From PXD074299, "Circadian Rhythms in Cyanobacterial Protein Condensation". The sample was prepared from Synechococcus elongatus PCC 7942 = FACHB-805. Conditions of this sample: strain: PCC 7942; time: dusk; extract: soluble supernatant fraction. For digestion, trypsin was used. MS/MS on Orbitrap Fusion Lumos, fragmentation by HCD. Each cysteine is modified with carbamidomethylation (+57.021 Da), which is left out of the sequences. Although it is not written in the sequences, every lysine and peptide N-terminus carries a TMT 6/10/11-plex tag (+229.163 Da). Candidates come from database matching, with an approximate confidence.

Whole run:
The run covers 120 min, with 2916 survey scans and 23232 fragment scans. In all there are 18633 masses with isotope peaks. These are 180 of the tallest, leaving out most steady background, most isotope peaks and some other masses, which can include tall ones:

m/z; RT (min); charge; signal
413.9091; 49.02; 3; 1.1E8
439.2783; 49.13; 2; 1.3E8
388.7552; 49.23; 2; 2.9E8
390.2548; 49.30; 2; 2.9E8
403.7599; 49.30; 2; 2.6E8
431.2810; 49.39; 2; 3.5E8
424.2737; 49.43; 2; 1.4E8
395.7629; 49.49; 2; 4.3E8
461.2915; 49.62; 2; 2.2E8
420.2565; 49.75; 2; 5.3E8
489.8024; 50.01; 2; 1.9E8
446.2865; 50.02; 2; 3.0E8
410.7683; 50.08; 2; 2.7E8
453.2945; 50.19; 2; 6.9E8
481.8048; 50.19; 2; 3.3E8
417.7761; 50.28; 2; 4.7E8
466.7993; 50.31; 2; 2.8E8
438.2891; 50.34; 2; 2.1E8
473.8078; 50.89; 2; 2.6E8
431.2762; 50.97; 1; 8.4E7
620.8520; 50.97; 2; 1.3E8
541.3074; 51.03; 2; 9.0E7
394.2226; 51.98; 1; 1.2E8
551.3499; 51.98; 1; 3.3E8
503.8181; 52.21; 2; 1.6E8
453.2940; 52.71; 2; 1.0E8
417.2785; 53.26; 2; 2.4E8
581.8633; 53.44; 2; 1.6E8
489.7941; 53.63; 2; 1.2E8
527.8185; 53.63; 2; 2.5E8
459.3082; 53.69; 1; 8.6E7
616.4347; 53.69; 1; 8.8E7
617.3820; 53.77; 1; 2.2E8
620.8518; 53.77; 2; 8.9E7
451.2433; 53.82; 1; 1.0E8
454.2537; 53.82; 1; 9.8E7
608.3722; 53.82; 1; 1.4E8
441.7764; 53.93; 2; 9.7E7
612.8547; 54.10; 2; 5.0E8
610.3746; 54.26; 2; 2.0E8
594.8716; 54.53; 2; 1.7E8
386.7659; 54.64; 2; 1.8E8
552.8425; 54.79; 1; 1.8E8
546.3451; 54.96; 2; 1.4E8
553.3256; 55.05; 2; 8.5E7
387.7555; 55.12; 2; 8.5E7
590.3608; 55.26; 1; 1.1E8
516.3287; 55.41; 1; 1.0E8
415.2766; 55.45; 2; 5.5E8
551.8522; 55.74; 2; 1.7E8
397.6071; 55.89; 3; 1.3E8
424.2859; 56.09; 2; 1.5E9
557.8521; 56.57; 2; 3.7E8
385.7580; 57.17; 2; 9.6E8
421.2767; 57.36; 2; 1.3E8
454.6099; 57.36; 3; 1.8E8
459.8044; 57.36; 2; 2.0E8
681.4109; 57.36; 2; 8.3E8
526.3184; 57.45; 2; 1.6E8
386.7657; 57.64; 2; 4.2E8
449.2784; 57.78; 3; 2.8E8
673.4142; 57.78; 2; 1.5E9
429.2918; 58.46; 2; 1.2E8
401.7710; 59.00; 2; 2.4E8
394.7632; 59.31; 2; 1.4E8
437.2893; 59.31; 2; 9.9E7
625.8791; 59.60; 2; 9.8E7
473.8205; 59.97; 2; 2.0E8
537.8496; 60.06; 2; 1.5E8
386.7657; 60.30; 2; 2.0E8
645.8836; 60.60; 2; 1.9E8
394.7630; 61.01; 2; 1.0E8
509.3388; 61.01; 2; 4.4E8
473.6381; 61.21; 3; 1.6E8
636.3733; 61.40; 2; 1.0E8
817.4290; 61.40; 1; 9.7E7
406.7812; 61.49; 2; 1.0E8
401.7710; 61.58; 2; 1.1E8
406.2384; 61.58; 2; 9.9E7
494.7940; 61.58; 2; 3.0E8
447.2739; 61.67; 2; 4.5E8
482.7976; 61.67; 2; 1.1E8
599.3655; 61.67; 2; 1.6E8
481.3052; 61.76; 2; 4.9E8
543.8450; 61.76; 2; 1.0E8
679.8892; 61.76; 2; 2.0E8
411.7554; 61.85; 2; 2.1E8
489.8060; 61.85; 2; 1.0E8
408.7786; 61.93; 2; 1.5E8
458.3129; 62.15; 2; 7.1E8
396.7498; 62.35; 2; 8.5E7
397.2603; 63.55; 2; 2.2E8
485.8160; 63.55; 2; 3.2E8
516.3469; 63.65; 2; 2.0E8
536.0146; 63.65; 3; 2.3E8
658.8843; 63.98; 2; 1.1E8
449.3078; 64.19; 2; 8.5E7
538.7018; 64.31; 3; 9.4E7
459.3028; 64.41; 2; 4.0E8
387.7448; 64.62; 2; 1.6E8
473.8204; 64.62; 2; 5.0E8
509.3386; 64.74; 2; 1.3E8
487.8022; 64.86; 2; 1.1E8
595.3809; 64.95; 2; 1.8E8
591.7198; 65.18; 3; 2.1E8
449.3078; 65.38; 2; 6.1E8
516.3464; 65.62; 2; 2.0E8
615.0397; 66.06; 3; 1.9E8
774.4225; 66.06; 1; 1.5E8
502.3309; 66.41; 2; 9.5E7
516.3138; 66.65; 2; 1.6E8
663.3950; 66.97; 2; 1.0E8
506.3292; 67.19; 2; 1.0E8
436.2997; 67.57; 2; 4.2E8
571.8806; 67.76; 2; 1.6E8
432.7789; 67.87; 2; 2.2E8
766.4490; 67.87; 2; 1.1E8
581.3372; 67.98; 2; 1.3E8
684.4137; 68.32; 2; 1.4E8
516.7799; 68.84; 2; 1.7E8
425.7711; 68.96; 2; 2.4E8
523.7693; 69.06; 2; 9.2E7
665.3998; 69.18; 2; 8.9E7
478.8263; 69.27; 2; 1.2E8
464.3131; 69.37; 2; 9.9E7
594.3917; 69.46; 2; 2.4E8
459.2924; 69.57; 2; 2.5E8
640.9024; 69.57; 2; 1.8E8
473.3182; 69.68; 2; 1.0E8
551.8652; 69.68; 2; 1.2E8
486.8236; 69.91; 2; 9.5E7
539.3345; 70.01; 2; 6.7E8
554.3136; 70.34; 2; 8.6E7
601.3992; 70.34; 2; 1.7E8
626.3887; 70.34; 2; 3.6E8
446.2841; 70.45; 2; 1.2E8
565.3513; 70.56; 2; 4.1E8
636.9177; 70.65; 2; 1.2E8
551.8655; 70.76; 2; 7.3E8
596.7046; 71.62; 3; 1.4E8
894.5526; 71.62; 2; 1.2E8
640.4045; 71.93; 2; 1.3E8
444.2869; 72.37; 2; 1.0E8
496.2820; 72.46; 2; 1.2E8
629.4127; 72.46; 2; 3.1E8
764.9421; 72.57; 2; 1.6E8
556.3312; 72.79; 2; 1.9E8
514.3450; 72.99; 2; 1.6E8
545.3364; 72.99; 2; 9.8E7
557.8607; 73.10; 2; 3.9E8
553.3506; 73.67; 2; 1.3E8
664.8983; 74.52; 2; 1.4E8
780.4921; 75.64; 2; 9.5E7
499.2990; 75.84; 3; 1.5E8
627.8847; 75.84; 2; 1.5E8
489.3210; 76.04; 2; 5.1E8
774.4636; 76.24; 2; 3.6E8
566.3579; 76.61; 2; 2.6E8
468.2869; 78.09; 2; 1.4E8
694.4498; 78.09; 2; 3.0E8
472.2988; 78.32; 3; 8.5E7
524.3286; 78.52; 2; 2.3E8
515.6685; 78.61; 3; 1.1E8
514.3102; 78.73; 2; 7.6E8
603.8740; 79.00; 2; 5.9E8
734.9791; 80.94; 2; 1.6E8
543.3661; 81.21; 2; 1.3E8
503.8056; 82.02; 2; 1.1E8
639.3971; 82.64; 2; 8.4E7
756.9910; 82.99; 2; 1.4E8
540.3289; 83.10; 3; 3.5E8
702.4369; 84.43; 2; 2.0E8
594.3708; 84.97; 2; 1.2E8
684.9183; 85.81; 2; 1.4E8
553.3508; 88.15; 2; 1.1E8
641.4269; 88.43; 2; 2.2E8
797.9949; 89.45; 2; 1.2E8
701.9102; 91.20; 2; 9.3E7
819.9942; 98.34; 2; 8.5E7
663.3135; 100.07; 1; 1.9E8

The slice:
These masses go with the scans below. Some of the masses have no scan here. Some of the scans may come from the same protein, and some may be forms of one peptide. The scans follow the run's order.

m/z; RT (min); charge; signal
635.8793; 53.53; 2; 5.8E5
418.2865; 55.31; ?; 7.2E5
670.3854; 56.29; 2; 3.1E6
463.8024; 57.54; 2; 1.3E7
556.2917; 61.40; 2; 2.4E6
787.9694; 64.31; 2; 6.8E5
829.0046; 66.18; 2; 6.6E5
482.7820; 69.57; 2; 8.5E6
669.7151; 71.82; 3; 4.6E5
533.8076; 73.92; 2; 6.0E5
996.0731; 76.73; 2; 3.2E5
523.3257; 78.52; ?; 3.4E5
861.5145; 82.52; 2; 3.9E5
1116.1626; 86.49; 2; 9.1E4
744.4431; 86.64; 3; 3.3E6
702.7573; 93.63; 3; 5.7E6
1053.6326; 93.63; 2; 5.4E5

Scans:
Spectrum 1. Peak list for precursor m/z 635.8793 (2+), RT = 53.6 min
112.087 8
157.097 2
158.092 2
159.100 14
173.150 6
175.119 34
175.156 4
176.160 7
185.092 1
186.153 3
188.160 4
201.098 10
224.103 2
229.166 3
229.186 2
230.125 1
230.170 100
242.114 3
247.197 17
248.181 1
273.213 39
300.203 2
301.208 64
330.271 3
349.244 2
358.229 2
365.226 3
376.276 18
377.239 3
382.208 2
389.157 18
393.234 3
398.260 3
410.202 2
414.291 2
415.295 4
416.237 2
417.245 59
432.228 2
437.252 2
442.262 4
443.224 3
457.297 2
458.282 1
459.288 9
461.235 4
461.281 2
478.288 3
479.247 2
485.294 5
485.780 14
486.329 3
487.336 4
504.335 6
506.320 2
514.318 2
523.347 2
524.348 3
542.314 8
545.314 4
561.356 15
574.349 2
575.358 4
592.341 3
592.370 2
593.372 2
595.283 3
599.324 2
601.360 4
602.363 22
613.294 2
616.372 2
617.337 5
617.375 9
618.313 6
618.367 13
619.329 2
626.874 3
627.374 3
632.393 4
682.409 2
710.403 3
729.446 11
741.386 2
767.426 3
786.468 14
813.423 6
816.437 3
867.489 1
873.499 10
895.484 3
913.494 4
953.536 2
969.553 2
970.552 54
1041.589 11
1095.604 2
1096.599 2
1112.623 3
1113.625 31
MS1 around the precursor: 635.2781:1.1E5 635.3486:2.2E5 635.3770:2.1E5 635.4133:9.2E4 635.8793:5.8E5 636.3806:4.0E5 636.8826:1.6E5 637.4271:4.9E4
Possible sequences: {"APSGPAGQK": "99%"}
Protein: Oxygen-dependent coproporphyrinogen-III oxidase (hemF, Q5N3S5)
Fragment ions: internal-PSG-H2O at 224.103; whole tag at 230.170; internal-PSG at 242.114; a1 at 273.213; b1 at 301.208; y5^2 at 365.226; y1 at 376.276; b2 at 398.260; internal-PSGPA at 410.202; y7^2 at 437.252; a3 at 457.297; b3 at 485.294; y8^2 at 485.780; y2-H2O at 486.329; y2 at 504.335; a4 at 514.318; b4 at 542.314; y3 at 561.356; precursor-H2O^2 at 626.874; precursor-H2O^2+i at 627.374; y4 at 632.393; a6 at 682.409; b6 at 710.403; y5 at 729.446; b7 at 767.426; y6 at 786.468; a8 at 867.489; y7 at 873.499; b8 at 895.484; y8 at 970.552

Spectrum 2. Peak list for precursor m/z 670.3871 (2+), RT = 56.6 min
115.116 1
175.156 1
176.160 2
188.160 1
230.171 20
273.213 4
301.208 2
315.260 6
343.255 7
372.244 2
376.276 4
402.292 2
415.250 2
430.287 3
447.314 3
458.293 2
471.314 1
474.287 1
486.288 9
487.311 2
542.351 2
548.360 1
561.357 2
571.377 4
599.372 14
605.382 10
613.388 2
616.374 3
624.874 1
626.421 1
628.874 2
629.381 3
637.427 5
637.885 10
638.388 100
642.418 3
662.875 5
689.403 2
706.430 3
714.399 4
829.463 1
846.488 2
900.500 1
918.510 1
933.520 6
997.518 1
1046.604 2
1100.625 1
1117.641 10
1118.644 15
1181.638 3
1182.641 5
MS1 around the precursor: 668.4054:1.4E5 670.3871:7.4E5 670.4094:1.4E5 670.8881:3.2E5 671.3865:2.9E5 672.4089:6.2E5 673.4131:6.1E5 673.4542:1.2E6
Possible sequences: {"LSGM(+15.99)TGTAK": "90%"}
Protein: Protein translocase subunit SecA (secA, Q55357)
Fragment ions: whole tag at 230.171; a1 at 315.260; b1 at 343.255; y1 at 376.276; a2 at 402.292; b2 at 430.287; y2 at 447.314; b3 at 487.311; y3 at 548.360; y4 at 605.382; precursor-CH4SO^2 at 638.388; y5-NH3 at 689.403; y5 at 706.430; b7-CH4SO at 829.463; y7-CH4SO at 846.488; b8-CH4SO at 900.500; y8-CH4SO at 933.520; y8 at 997.518

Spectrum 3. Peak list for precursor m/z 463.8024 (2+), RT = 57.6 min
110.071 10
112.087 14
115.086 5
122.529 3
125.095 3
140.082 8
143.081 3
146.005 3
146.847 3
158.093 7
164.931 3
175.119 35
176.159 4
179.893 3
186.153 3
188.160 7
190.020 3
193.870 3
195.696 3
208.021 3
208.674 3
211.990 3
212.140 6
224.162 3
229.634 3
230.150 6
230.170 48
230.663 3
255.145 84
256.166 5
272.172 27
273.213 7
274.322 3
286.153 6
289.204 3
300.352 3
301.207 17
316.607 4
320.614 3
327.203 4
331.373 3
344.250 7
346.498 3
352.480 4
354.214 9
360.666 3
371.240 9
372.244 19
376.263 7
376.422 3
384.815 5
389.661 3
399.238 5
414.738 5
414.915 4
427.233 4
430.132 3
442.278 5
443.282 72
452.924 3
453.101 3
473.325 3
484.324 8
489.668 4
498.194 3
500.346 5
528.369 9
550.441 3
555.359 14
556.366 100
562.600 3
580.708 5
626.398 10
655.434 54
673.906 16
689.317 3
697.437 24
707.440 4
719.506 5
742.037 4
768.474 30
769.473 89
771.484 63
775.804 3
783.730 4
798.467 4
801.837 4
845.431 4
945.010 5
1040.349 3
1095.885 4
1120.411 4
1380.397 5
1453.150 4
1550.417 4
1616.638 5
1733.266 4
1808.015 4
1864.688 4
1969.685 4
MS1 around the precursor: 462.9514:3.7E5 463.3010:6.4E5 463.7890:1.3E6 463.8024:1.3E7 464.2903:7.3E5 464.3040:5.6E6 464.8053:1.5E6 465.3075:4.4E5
Possible sequences: {"AAAIVPR": "99%"}
Protein: Probable short chain dehydrogenase (Synpcc7942_2584, Q31K05)
Fragment ions: imm(R-NH3) at 112.087; internal-AA-CO at 115.086; internal-AA at 143.081; y1-NH3 at 158.093; y1 at 175.119; whole tag at 230.170; y2-NH3 at 255.145; internal-AAI at 256.166; y2 at 272.172; a1 at 273.213; b1 at 301.207; a2 at 344.250; y3-NH3 at 354.214; y3 at 371.240; b2 at 372.244; b3 at 443.282; y4 at 484.324; a4 at 528.369; y5 at 555.359; b4 at 556.366; y6 at 626.398; b5 at 655.434

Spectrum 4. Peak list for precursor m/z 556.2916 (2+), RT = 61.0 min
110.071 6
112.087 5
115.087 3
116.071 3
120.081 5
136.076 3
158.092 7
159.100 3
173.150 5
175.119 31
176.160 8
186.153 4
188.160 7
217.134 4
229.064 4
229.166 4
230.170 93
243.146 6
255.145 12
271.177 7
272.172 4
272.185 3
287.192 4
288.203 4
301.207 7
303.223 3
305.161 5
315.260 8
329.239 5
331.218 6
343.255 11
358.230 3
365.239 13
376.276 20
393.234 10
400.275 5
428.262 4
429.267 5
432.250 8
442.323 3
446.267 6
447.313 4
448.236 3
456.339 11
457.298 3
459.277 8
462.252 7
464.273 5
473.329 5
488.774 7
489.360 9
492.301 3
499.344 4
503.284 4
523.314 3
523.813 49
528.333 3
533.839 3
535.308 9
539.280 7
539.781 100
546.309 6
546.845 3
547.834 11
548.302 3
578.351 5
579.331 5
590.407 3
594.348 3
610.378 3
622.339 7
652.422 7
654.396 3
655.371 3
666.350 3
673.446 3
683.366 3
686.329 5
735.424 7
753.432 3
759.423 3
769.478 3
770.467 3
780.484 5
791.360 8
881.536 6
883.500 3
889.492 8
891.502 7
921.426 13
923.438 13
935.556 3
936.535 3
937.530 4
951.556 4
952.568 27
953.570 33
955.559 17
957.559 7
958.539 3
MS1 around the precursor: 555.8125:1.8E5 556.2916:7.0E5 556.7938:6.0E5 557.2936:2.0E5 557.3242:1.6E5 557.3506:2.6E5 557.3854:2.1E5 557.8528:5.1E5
Possible sequences: unassigned

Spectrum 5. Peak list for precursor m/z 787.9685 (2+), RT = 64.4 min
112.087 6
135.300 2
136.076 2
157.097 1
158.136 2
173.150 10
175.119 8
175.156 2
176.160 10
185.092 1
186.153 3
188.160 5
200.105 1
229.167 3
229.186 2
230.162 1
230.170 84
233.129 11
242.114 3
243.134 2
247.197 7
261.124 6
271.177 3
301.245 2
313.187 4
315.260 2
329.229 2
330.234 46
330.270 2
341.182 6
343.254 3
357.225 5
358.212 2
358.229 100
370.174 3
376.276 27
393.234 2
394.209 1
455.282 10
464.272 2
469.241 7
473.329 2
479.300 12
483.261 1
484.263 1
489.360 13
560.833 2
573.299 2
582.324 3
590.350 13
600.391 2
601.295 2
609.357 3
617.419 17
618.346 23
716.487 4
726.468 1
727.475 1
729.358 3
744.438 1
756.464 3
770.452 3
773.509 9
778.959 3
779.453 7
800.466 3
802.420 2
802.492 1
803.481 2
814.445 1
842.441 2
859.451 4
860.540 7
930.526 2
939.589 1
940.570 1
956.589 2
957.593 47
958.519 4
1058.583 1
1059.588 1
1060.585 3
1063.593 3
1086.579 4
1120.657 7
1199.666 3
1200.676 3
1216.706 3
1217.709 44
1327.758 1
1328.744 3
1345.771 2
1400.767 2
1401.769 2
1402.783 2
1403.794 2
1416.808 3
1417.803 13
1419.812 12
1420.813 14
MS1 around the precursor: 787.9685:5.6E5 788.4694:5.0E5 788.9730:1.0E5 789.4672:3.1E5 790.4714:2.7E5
Possible sequences: {"QPYPSGVQIK": "99%"}
Protein: Uncharacterized protein (Synpcc7942_0964, Q31PM5)
Fragment ions: imm(Y) at 136.076; internal-GV at 157.097; internal-PS at 185.092; whole tag at 230.170; internal-PY-CO at 233.129; internal-PSG at 242.114; internal-PY at 261.124; a1 at 330.234; internal-PSGV at 341.182; b1 at 358.229; y1 at 376.276; b2 at 455.282; internal-PSGVQ at 469.241; y7^2 at 479.300; y2 at 489.360; y8^2 at 560.833; internal-PSGVQI at 582.324; a3 at 590.350; y3-NH3 at 600.391; internal-PYPSGV at 601.295; y9^2 at 609.357; y3 at 617.419; b3 at 618.346; y4 at 716.487; y5 at 773.509; precursor-H2O^2 at 778.959; precursor-NH3^2 at 779.453; b6 at 859.451; y6 at 860.540; a7 at 930.526; y7-H2O at 939.589; y7-NH3 at 940.570; y7 at 957.593; b7 at 958.519; a8 at 1058.583; a8+i at 1059.588; b8 at 1086.579; y8 at 1120.657; b9 at 1199.666; y9-NH3 at 1200.676; y9 at 1217.709

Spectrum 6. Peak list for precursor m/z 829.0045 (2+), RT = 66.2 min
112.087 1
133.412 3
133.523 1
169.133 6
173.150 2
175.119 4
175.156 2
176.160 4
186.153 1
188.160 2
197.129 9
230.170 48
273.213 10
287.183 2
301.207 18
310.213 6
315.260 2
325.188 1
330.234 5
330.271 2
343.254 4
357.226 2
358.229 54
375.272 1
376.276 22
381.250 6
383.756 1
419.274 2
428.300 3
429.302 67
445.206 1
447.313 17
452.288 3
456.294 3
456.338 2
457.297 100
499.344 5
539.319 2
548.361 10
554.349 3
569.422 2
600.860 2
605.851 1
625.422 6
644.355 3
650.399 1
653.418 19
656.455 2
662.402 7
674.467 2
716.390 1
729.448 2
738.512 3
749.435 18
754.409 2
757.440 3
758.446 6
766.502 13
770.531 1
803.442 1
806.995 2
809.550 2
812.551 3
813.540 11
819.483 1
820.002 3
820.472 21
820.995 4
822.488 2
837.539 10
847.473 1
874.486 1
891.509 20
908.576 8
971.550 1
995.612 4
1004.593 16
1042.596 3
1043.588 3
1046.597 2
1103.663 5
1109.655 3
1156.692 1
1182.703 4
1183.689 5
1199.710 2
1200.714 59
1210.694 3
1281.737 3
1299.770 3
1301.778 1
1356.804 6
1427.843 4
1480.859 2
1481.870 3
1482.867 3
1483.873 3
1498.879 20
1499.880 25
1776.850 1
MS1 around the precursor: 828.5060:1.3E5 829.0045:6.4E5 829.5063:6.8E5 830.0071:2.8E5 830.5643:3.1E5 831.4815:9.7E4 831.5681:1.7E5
Possible sequences: {"AGVPVLAASNTAK": "99%"}
Protein: Branched-chain amino-acid ABC transport system periplasmic binding protein (SEA0029, Q935X0)
Fragment ions: internal-VP-CO at 169.133; internal-VP at 197.129; whole tag at 230.170; a1 at 273.213; b1 at 301.207; internal-PVL at 310.213; a2 at 330.234; b2 at 358.229; y1 at 376.276; internal-PVLA at 381.250; a3 at 429.302; y2 at 447.313; internal-PVLAA at 452.288; b3 at 457.297; internal-PVLAAS at 539.319; y3 at 548.361; b4 at 554.349; y10^2 at 600.860; a5 at 625.422; y11^2 at 650.399; b5 at 653.418; y4 at 662.402; a6 at 738.512; y5 at 749.435; b6 at 766.502; y6-NH3 at 803.442; a7 at 809.550; precursor-H2O^2 at 820.002; y6 at 820.472; b7 at 837.539; y7-NH3 at 874.486; y7 at 891.509; b8 at 908.576; b9 at 995.612; y8 at 1004.593; y9 at 1103.663; b10 at 1109.655; y10-H2O at 1182.703; y10-NH3 at 1183.689; y10 at 1200.714; b11 at 1210.694; b12 at 1281.737; y12 at 1356.804

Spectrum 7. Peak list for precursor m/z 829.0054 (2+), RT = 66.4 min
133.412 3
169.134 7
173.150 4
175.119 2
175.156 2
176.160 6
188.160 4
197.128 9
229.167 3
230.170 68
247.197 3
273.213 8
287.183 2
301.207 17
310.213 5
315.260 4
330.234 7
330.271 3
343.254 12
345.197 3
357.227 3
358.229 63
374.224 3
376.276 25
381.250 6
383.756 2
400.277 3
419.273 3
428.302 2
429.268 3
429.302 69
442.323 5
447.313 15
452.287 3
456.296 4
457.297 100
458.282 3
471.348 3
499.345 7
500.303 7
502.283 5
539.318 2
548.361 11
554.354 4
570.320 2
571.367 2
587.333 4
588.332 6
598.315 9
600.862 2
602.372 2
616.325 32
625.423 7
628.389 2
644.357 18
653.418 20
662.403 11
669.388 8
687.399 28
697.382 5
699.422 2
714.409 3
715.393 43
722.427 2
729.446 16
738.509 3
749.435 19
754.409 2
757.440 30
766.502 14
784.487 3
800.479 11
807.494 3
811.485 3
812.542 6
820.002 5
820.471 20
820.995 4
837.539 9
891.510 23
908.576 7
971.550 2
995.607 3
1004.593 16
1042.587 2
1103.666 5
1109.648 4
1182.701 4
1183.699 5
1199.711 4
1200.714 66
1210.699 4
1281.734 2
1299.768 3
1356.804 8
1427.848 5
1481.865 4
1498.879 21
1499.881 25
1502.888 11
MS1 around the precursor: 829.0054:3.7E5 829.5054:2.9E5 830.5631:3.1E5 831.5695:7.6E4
The same precursor as scan 6 and at about the same time. The peaks in common include scan 6's y5, y6, y7, y8, y9, y10, y10^2 and y12.
Possible sequences: {"AGVPVLAASNTAK": "99%"}
Protein: Branched-chain amino-acid ABC transport system periplasmic binding protein (SEA0029, Q935X0)
Fragment ions: internal-VP-CO at 169.134; internal-VP at 197.128; whole tag at 230.170; a1 at 273.213; b1 at 301.207; internal-PVL at 310.213; a2 at 330.234; b2 at 358.229; y1 at 376.276; internal-PVLA at 381.250; a3 at 429.302; y2 at 447.313; internal-PVLAA at 452.287; b3 at 457.297; internal-PVLAAS at 539.318; y3 at 548.361; b4 at 554.354; y10^2 at 600.862; a5 at 625.423; b5 at 653.418; y4 at 662.403; a6 at 738.509; y5 at 749.435; b6 at 766.502; precursor-H2O^2 at 820.002; y6 at 820.471; b7 at 837.539; y7 at 891.510; b8 at 908.576; b9 at 995.607; y8 at 1004.593; y9 at 1103.666; b10 at 1109.648; y10-H2O at 1182.701; y10-NH3 at 1183.699; y10 at 1200.714; b11 at 1210.699; b12 at 1281.734; y12 at 1356.804

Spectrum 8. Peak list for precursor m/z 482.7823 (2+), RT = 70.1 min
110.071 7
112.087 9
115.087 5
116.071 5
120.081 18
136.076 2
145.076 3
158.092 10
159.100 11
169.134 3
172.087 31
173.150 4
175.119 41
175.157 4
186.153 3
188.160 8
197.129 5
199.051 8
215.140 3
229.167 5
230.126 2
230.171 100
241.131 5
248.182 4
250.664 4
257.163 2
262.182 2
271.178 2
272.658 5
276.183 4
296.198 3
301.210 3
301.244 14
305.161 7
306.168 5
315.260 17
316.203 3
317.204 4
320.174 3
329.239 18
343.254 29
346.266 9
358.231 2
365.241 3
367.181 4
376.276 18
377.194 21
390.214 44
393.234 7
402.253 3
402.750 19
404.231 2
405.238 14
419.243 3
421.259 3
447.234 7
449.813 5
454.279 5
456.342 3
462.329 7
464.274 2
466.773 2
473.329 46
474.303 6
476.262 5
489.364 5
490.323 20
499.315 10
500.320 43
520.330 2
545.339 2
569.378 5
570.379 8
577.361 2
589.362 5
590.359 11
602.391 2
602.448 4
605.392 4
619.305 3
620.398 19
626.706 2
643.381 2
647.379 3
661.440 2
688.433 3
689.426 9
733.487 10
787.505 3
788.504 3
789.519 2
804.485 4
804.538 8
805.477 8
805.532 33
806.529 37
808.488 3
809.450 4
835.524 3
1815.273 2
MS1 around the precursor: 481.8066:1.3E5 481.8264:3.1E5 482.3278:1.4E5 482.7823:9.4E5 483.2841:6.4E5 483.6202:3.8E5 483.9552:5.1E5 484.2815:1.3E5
Possible sequences: unknown

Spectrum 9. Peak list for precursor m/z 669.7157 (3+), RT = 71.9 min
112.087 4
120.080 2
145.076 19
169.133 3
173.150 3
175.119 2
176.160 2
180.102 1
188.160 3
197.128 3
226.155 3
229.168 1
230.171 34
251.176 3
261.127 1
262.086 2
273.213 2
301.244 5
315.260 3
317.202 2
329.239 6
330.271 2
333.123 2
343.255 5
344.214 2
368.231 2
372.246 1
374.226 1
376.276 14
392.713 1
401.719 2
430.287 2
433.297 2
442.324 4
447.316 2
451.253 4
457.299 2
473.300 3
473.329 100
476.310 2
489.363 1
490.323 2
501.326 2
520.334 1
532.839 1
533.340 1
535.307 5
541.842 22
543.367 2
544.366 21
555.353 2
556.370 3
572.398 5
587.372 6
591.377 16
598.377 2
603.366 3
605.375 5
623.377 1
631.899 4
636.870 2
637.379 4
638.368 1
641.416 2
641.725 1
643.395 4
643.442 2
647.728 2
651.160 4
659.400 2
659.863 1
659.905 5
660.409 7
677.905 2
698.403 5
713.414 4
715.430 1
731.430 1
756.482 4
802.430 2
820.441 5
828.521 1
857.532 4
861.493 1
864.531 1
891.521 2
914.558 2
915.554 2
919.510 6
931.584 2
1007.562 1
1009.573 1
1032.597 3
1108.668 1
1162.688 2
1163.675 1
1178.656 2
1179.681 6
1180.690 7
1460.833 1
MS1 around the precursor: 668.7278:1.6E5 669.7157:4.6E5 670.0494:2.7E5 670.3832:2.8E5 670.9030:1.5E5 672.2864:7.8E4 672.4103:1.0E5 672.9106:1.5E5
Possible sequences: {"AAYPSTVLM(+15.99)NAVPAK": "90%"}
Protein: Histidinol dehydrogenase (hisD, Q5MZ26)
Fragment ions: whole tag at 230.171; a1 at 273.213; b2 at 372.246; y1 at 376.276; y2-NH3 at 430.287; y2 at 447.316; b3 at 535.307; y3 at 544.366; y4 at 643.442; b6-H2O at 802.430; b6 at 820.441; y6 at 828.521; a7 at 891.521; b7 at 919.510; b8 at 1032.597

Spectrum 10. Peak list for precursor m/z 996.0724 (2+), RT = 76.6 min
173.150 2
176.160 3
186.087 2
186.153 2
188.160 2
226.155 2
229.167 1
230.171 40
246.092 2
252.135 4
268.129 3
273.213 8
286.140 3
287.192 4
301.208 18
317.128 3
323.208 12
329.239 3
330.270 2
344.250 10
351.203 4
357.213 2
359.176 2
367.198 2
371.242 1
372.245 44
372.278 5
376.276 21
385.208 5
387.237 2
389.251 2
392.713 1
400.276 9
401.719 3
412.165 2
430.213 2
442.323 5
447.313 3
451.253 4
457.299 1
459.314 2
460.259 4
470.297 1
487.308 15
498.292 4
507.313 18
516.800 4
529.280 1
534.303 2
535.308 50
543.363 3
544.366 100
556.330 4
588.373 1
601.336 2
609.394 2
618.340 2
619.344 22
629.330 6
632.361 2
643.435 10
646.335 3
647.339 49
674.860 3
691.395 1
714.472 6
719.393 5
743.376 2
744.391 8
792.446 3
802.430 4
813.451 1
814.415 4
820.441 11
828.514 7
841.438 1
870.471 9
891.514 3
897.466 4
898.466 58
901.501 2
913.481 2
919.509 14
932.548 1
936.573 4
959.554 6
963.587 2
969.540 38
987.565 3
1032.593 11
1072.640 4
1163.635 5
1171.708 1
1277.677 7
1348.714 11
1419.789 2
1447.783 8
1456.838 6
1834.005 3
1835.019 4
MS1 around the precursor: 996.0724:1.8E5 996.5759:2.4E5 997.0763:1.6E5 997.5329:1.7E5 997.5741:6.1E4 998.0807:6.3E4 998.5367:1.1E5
Relative to scan 9, the neutral mass is about 16.00 Da lighter. The peaks in common include scan 9's b6, b7, b8, y1, y2, y3, y4 and y6.
Possible sequences: {"AAYPSTVLMNAVPAK": "99%"}
Protein: Histidinol dehydrogenase (hisD, Q5MZ26)
Fragment ions: internal-NA at 186.087; whole tag at 230.171; internal-MN at 246.092; internal-PST-H2O at 268.129; a1 at 273.213; internal-PST at 286.140; b1 at 301.208; internal-MNA at 317.128; a2 at 344.250; internal-LMN at 359.176; b2 at 372.245; y1 at 376.276; internal-PSTV at 385.208; internal-LMNA at 430.213; y2 at 447.313; internal-PSTVL at 498.292; a3 at 507.313; b3 at 535.308; y3 at 544.366; internal-PSTVLM at 629.330; b4 at 632.361; y4 at 643.435; a5 at 691.395; y5 at 714.472; b5 at 719.393; a6 at 792.446; b6-H2O at 802.430; b6 at 820.441; y6 at 828.514; a7 at 891.514; b7-H2O at 901.501; b7 at 919.509; y7 at 959.554; precursor-NH3^2 at 987.565; b8 at 1032.593; y8 at 1072.640; b9 at 1163.635; y9 at 1171.708; b10 at 1277.677; b11 at 1348.714; a12 at 1419.789; b12 at 1447.783; y12 at 1456.838

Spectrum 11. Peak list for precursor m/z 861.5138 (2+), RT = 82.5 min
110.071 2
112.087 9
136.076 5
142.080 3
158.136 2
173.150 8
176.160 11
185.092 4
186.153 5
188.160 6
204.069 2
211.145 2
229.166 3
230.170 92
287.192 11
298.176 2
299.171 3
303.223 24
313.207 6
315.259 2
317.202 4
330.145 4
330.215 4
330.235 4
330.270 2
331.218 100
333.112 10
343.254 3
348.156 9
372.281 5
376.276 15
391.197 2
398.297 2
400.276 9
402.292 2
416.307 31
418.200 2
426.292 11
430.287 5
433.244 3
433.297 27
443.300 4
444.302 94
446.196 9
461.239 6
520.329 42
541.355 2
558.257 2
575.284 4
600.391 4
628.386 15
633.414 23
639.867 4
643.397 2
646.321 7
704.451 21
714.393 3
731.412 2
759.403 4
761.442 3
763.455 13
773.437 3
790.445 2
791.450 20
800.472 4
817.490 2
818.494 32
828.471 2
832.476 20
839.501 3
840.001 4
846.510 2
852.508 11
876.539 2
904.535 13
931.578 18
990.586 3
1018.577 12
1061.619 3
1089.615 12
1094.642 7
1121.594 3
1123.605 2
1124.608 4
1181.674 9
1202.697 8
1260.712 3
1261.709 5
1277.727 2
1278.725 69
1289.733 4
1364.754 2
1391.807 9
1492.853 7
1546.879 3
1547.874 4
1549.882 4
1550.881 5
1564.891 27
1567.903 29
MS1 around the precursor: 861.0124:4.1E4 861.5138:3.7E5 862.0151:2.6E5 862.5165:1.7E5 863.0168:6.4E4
Possible sequences: {"TLPSYLNALSGK": "99%"}
Protein: Protein translocase subunit SecA (secA, Q55357)
Fragment ions: imm(Y) at 136.076; internal-PS at 185.092; internal-LP at 211.145; whole tag at 230.170; internal-LPS at 298.176; internal-LNA at 299.171; a1 at 303.223; internal-PSY-H2O at 330.145; b1 at 331.218; internal-PSY at 348.156; y1 at 376.276; internal-YLN at 391.197; a2 at 416.307; b2-H2O at 426.292; y2 at 433.297; b2 at 444.302; internal-LPSY at 461.239; y3 at 520.329; b3 at 541.355; internal-PSYLN at 575.284; a4 at 600.391; b4 at 628.386; y4 at 633.414; y10^2 at 639.867; internal-PSYLNA at 646.321; y5 at 704.451; a5 at 763.455; b5-H2O at 773.437; b5 at 791.450; y6 at 818.494; precursor-H2O^2 at 852.508; a6 at 876.539; b6 at 904.535; y7 at 931.578; a7 at 990.586; b7 at 1018.577; a8 at 1061.619; b8 at 1089.615; y8 at 1094.642; y9 at 1181.674; b9 at 1202.697; y10-H2O at 1260.712; y10-NH3 at 1261.709; y10 at 1278.725; b10 at 1289.733; y11 at 1391.807

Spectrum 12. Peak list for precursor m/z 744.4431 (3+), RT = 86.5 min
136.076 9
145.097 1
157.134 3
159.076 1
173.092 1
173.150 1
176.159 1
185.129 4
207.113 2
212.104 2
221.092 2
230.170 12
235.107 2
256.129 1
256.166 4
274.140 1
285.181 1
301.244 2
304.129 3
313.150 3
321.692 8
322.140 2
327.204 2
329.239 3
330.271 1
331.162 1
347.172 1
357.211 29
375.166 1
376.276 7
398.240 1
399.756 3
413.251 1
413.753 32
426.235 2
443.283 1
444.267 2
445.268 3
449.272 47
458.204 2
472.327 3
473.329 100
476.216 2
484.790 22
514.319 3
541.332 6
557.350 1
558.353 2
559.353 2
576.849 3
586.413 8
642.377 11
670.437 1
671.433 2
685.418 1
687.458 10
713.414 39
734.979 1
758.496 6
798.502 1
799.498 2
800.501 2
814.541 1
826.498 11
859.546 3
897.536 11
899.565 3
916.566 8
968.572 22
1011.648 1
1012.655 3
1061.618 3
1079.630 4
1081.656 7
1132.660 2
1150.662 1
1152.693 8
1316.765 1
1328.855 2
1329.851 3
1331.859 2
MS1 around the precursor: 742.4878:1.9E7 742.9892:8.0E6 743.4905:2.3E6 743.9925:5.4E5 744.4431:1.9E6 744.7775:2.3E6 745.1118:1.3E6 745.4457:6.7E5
Possible sequences: {"VGGAQAIAALAYGTATIPK": "99%"}
Protein: Histidinol dehydrogenase (hisD, Q5MZ26)
Fragment ions: imm(Y) at 136.076; internal-TA-CO at 145.097; internal-AI-CO at 157.134; internal-GT at 159.076; internal-TA at 173.092; internal-AI at 185.129; internal-AY-CO at 207.113; internal-YG at 221.092; whole tag at 230.170; internal-AY at 235.107; internal-TAT-H2O at 256.129; internal-AIA at 256.166; internal-TAT at 274.140; a1 at 301.244; internal-YGT-H2O at 304.129; internal-YGT at 322.140; internal-AIAA at 327.204; b1 at 329.239; internal-GTAT at 331.162; y1 at 376.276; b3 at 443.283; y2 at 473.329; b4 at 514.319; y3 at 586.413; b5 at 642.377; y4-NH3 at 670.437; a6 at 685.418; y4 at 687.458; b6 at 713.414; y5 at 758.496; a7 at 798.502; b7 at 826.498; y6 at 859.546; b8 at 897.536; y7 at 916.566; b9 at 968.572; y8-H2O at 1061.618; y8 at 1079.630; b10 at 1081.656; y9-H2O at 1132.660; y9 at 1150.662; b11 at 1152.693

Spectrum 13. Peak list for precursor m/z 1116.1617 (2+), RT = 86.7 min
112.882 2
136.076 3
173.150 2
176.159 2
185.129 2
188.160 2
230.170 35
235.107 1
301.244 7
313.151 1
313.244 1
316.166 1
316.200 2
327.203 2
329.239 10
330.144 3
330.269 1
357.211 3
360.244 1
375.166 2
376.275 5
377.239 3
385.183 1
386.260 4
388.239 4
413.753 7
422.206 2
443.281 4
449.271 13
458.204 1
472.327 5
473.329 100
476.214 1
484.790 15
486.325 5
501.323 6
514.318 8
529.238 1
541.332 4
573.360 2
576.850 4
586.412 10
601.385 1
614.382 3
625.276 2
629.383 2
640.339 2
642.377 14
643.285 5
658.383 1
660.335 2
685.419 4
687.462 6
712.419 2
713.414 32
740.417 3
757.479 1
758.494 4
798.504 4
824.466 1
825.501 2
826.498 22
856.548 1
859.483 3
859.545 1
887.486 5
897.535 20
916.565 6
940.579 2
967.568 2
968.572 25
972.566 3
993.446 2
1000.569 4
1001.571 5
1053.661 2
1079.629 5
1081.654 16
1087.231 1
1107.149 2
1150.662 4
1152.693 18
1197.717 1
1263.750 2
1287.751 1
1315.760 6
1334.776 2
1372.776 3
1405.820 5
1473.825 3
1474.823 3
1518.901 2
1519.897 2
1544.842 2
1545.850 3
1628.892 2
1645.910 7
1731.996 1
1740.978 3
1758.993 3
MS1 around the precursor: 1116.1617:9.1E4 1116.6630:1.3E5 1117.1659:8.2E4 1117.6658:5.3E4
The same neutral mass as scan 12, in a different charge state and at about the same time. The peaks in common include that scan's y2, y3, y4, y5, y6, y7, y8 and y9.
Possible sequences: {"VGGAQAIAALAYGTATIPK": "99%"}
Protein: Histidinol dehydrogenase (hisD, Q5MZ26)
Fragment ions: imm(Y) at 136.076; internal-AI at 185.129; whole tag at 230.170; internal-AY at 235.107; a1 at 301.244; internal-AIAA at 327.203; b1 at 329.239; y1 at 376.275; b2 at 386.260; b3 at 443.281; y2 at 473.329; a4 at 486.325; b4 at 514.318; y3 at 586.412; a5 at 614.382; b5 at 642.377; a6 at 685.419; y4 at 687.462; b6 at 713.414; y5 at 758.494; a7 at 798.504; b7 at 826.498; y6 at 859.545; b8 at 897.535; y7 at 916.565; a9 at 940.579; b9 at 968.572; a10 at 1053.661; y8 at 1079.629; b10 at 1081.654; precursor-H2O^2 at 1107.149; y9 at 1150.662; b11 at 1152.693; y10 at 1263.750; a12 at 1287.751; b12 at 1315.760; y11 at 1334.776; b13 at 1372.776; y12 at 1405.820; b14 at 1473.825; b14+i at 1474.823; y13 at 1518.901; y13+i at 1519.897; b16-NH3 at 1628.892; b16 at 1645.910; b17-H2O at 1740.978; b17 at 1758.993

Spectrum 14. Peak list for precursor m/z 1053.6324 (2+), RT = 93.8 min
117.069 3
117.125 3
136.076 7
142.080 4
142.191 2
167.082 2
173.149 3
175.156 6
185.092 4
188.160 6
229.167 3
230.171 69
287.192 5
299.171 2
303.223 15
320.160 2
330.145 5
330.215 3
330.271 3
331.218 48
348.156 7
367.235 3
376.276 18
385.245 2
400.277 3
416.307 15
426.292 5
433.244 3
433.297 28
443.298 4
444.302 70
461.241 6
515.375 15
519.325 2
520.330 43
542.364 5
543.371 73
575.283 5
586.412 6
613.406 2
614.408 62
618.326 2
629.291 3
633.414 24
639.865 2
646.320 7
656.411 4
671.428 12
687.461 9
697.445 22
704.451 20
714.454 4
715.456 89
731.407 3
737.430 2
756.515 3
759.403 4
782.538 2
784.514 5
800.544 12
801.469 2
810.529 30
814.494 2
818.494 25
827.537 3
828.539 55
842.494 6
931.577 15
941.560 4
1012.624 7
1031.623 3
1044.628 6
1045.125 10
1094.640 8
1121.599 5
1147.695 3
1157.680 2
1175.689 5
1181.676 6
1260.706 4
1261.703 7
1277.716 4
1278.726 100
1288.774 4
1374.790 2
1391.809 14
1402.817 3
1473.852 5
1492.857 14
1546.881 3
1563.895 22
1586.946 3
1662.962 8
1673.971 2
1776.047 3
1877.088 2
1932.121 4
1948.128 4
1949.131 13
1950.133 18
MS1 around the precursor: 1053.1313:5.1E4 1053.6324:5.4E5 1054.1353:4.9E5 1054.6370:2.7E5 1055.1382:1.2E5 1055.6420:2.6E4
Compared with scan 11, this peptide measures about 384.24 Da heavier. The peaks in common include scan 11's y5, y6, y7, y8, y9, y10, y10^2 and y11. Shifted by that mass: that scan's b4 to 1012.624 (b8 here), b5 to 1175.689 (b9 here), b6 to 1288.774 (b10 here), b7 to 1402.817 (b11 here), b8 to 1473.852 (b12 here).
Possible sequences: {"TLVATLPSYLNALSGK": "99%"}
Protein: Protein translocase subunit SecA (secA, Q55357)
Fragment ions: imm(Y) at 136.076; internal-PS-H2O at 167.082; internal-PS at 185.092; whole tag at 230.171; internal-LNA at 299.171; a1 at 303.223; internal-PSY-H2O at 330.145; b1 at 331.218; internal-PSY at 348.156; y1 at 376.276; internal-LVAT at 385.245; a2 at 416.307; b2-H2O at 426.292; y2 at 433.297; b2 at 444.302; internal-LPSY at 461.241; a3 at 515.375; y3 at 520.330; b3 at 543.371; internal-PSYLN at 575.283; a4 at 586.412; b4 at 614.408; y4 at 633.414; y10^2 at 639.865; internal-PSYLNA at 646.320; a5 at 687.461; b5-H2O at 697.445; y5 at 704.451; b5 at 715.456; a6 at 800.544; y6-NH3 at 801.469; b6-H2O at 810.529; y6 at 818.494; b6 at 828.539; y7 at 931.577; b8 at 1012.624; precursor-H2O^2 at 1044.628; precursor-NH3^2 at 1045.125; y8 at 1094.640; a9 at 1147.695; b9-H2O at 1157.680; b9 at 1175.689; y9 at 1181.676; y10-H2O at 1260.706; y10-NH3 at 1261.703; y10 at 1278.726; b10 at 1288.774; y11-NH3 at 1374.790; y11 at 1391.809; b11 at 1402.817; b12 at 1473.852; y12 at 1492.857; y13-NH3 at 1546.881; y13 at 1563.895; b13 at 1586.946; y14 at 1662.962; b14 at 1673.971; y15 at 1776.047

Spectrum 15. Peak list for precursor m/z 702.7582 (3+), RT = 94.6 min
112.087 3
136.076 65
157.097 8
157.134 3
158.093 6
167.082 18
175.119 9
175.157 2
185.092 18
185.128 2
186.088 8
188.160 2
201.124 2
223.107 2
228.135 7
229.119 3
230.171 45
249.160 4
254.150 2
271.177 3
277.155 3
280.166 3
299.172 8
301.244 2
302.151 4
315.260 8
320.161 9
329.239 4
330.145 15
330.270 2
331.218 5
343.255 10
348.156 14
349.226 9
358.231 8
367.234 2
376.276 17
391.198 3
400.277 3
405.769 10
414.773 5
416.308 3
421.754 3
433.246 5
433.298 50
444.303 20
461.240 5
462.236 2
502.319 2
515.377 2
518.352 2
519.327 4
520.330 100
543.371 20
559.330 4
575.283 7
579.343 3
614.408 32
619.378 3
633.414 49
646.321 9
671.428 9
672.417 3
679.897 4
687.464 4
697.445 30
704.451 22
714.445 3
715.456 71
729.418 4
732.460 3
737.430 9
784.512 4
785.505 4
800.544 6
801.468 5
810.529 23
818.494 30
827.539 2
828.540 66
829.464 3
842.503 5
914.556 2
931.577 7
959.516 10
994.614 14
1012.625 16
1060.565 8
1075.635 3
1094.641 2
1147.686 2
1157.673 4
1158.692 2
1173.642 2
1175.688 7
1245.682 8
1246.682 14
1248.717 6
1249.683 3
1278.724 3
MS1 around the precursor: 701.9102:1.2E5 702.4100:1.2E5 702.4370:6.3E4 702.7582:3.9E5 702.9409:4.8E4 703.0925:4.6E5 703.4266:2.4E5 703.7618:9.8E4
The same neutral mass as scan 14, at another charge. Shared peaks include that scan's y2, y3, y4, y5, y6, y7, y8 and y10.
Possible sequences: {"TLVATLPSYLNALSGK": "99%"}
Protein: Protein translocase subunit SecA (secA, Q55357)
Fragment ions: imm(Y) at 136.076; internal-PS-CO at 157.097; internal-AL-CO at 157.134; internal-NA-CO at 158.093; internal-PS-H2O at 167.082; internal-PS at 185.092; internal-AL at 185.128; internal-NA at 186.088; internal-LS at 201.124; internal-LN at 228.135; whole tag at 230.171; internal-YL-CO at 249.160; internal-YL at 277.155; internal-LNA at 299.172; internal-PSY-H2O at 330.145; b1 at 331.218; internal-PSY at 348.156; y1 at 376.276; internal-YLN at 391.198; a2 at 416.308; y2 at 433.298; b2 at 444.303; internal-LPSY at 461.240; internal-YLNA at 462.236; y3-H2O at 502.319; a3 at 515.377; y3 at 520.330; b3 at 543.371; internal-PSYLN at 575.283; b4 at 614.408; y4 at 633.414; internal-PSYLNA at 646.321; a5 at 687.464; b5-H2O at 697.445; y5 at 704.451; b5 at 715.456; a6 at 800.544; y6-NH3 at 801.468; b6-H2O at 810.529; y6 at 818.494; b6 at 828.540; y7-NH3 at 914.556; y7 at 931.577; b8-H2O at 994.614; b8 at 1012.625; y8 at 1094.641; a9 at 1147.686; b9-H2O at 1157.673; b9-H2O+i at 1158.692; b9 at 1175.688; y10 at 1278.724

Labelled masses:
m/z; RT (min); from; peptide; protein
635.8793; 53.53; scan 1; APSGPAGQK; hemF
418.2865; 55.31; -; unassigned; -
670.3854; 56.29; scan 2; LSGM(+15.99)TGTAK; secA
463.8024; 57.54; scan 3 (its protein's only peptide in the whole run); AAAIVPR; Probable short chain dehydrogenase (Q31K05) (rests on one peptide)
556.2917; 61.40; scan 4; unassigned; -
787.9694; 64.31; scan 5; QPYPSGVQIK; Uncharacterized protein (Q31PM5)
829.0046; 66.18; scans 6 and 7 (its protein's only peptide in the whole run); AGVPVLAASNTAK; Branched-chain amino-acid ABC transport system periplasmic binding protein (Q935X0) (rests on one peptide)
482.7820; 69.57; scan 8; unassigned; -
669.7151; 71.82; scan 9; AAYPSTVLM(+15.99)NAVPAK; hisD
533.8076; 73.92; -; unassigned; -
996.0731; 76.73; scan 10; AAYPSTVLMNAVPAK; hisD
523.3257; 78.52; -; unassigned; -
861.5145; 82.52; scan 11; TLPSYLNALSGK; secA
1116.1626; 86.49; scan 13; VGGAQAIAALAYGTATIPK; hisD
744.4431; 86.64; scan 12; VGGAQAIAALAYGTATIPK; hisD
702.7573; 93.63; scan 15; TLVATLPSYLNALSGK; secA
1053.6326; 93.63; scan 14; TLVATLPSYLNALSGK; secA

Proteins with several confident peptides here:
- Scans 2, 11, 14 and 15: 3 peptides of Protein translocase subunit SecA (secA, Q55357). These scans cover residues 113-128 and 382-390 of its 948 residues.
- Scans 9, 10, 12 and 13: 2 peptides of Histidinol dehydrogenase (hisD, Q5MZ26). These scans cover residues 136-150 and 188-206 of its 434 residues.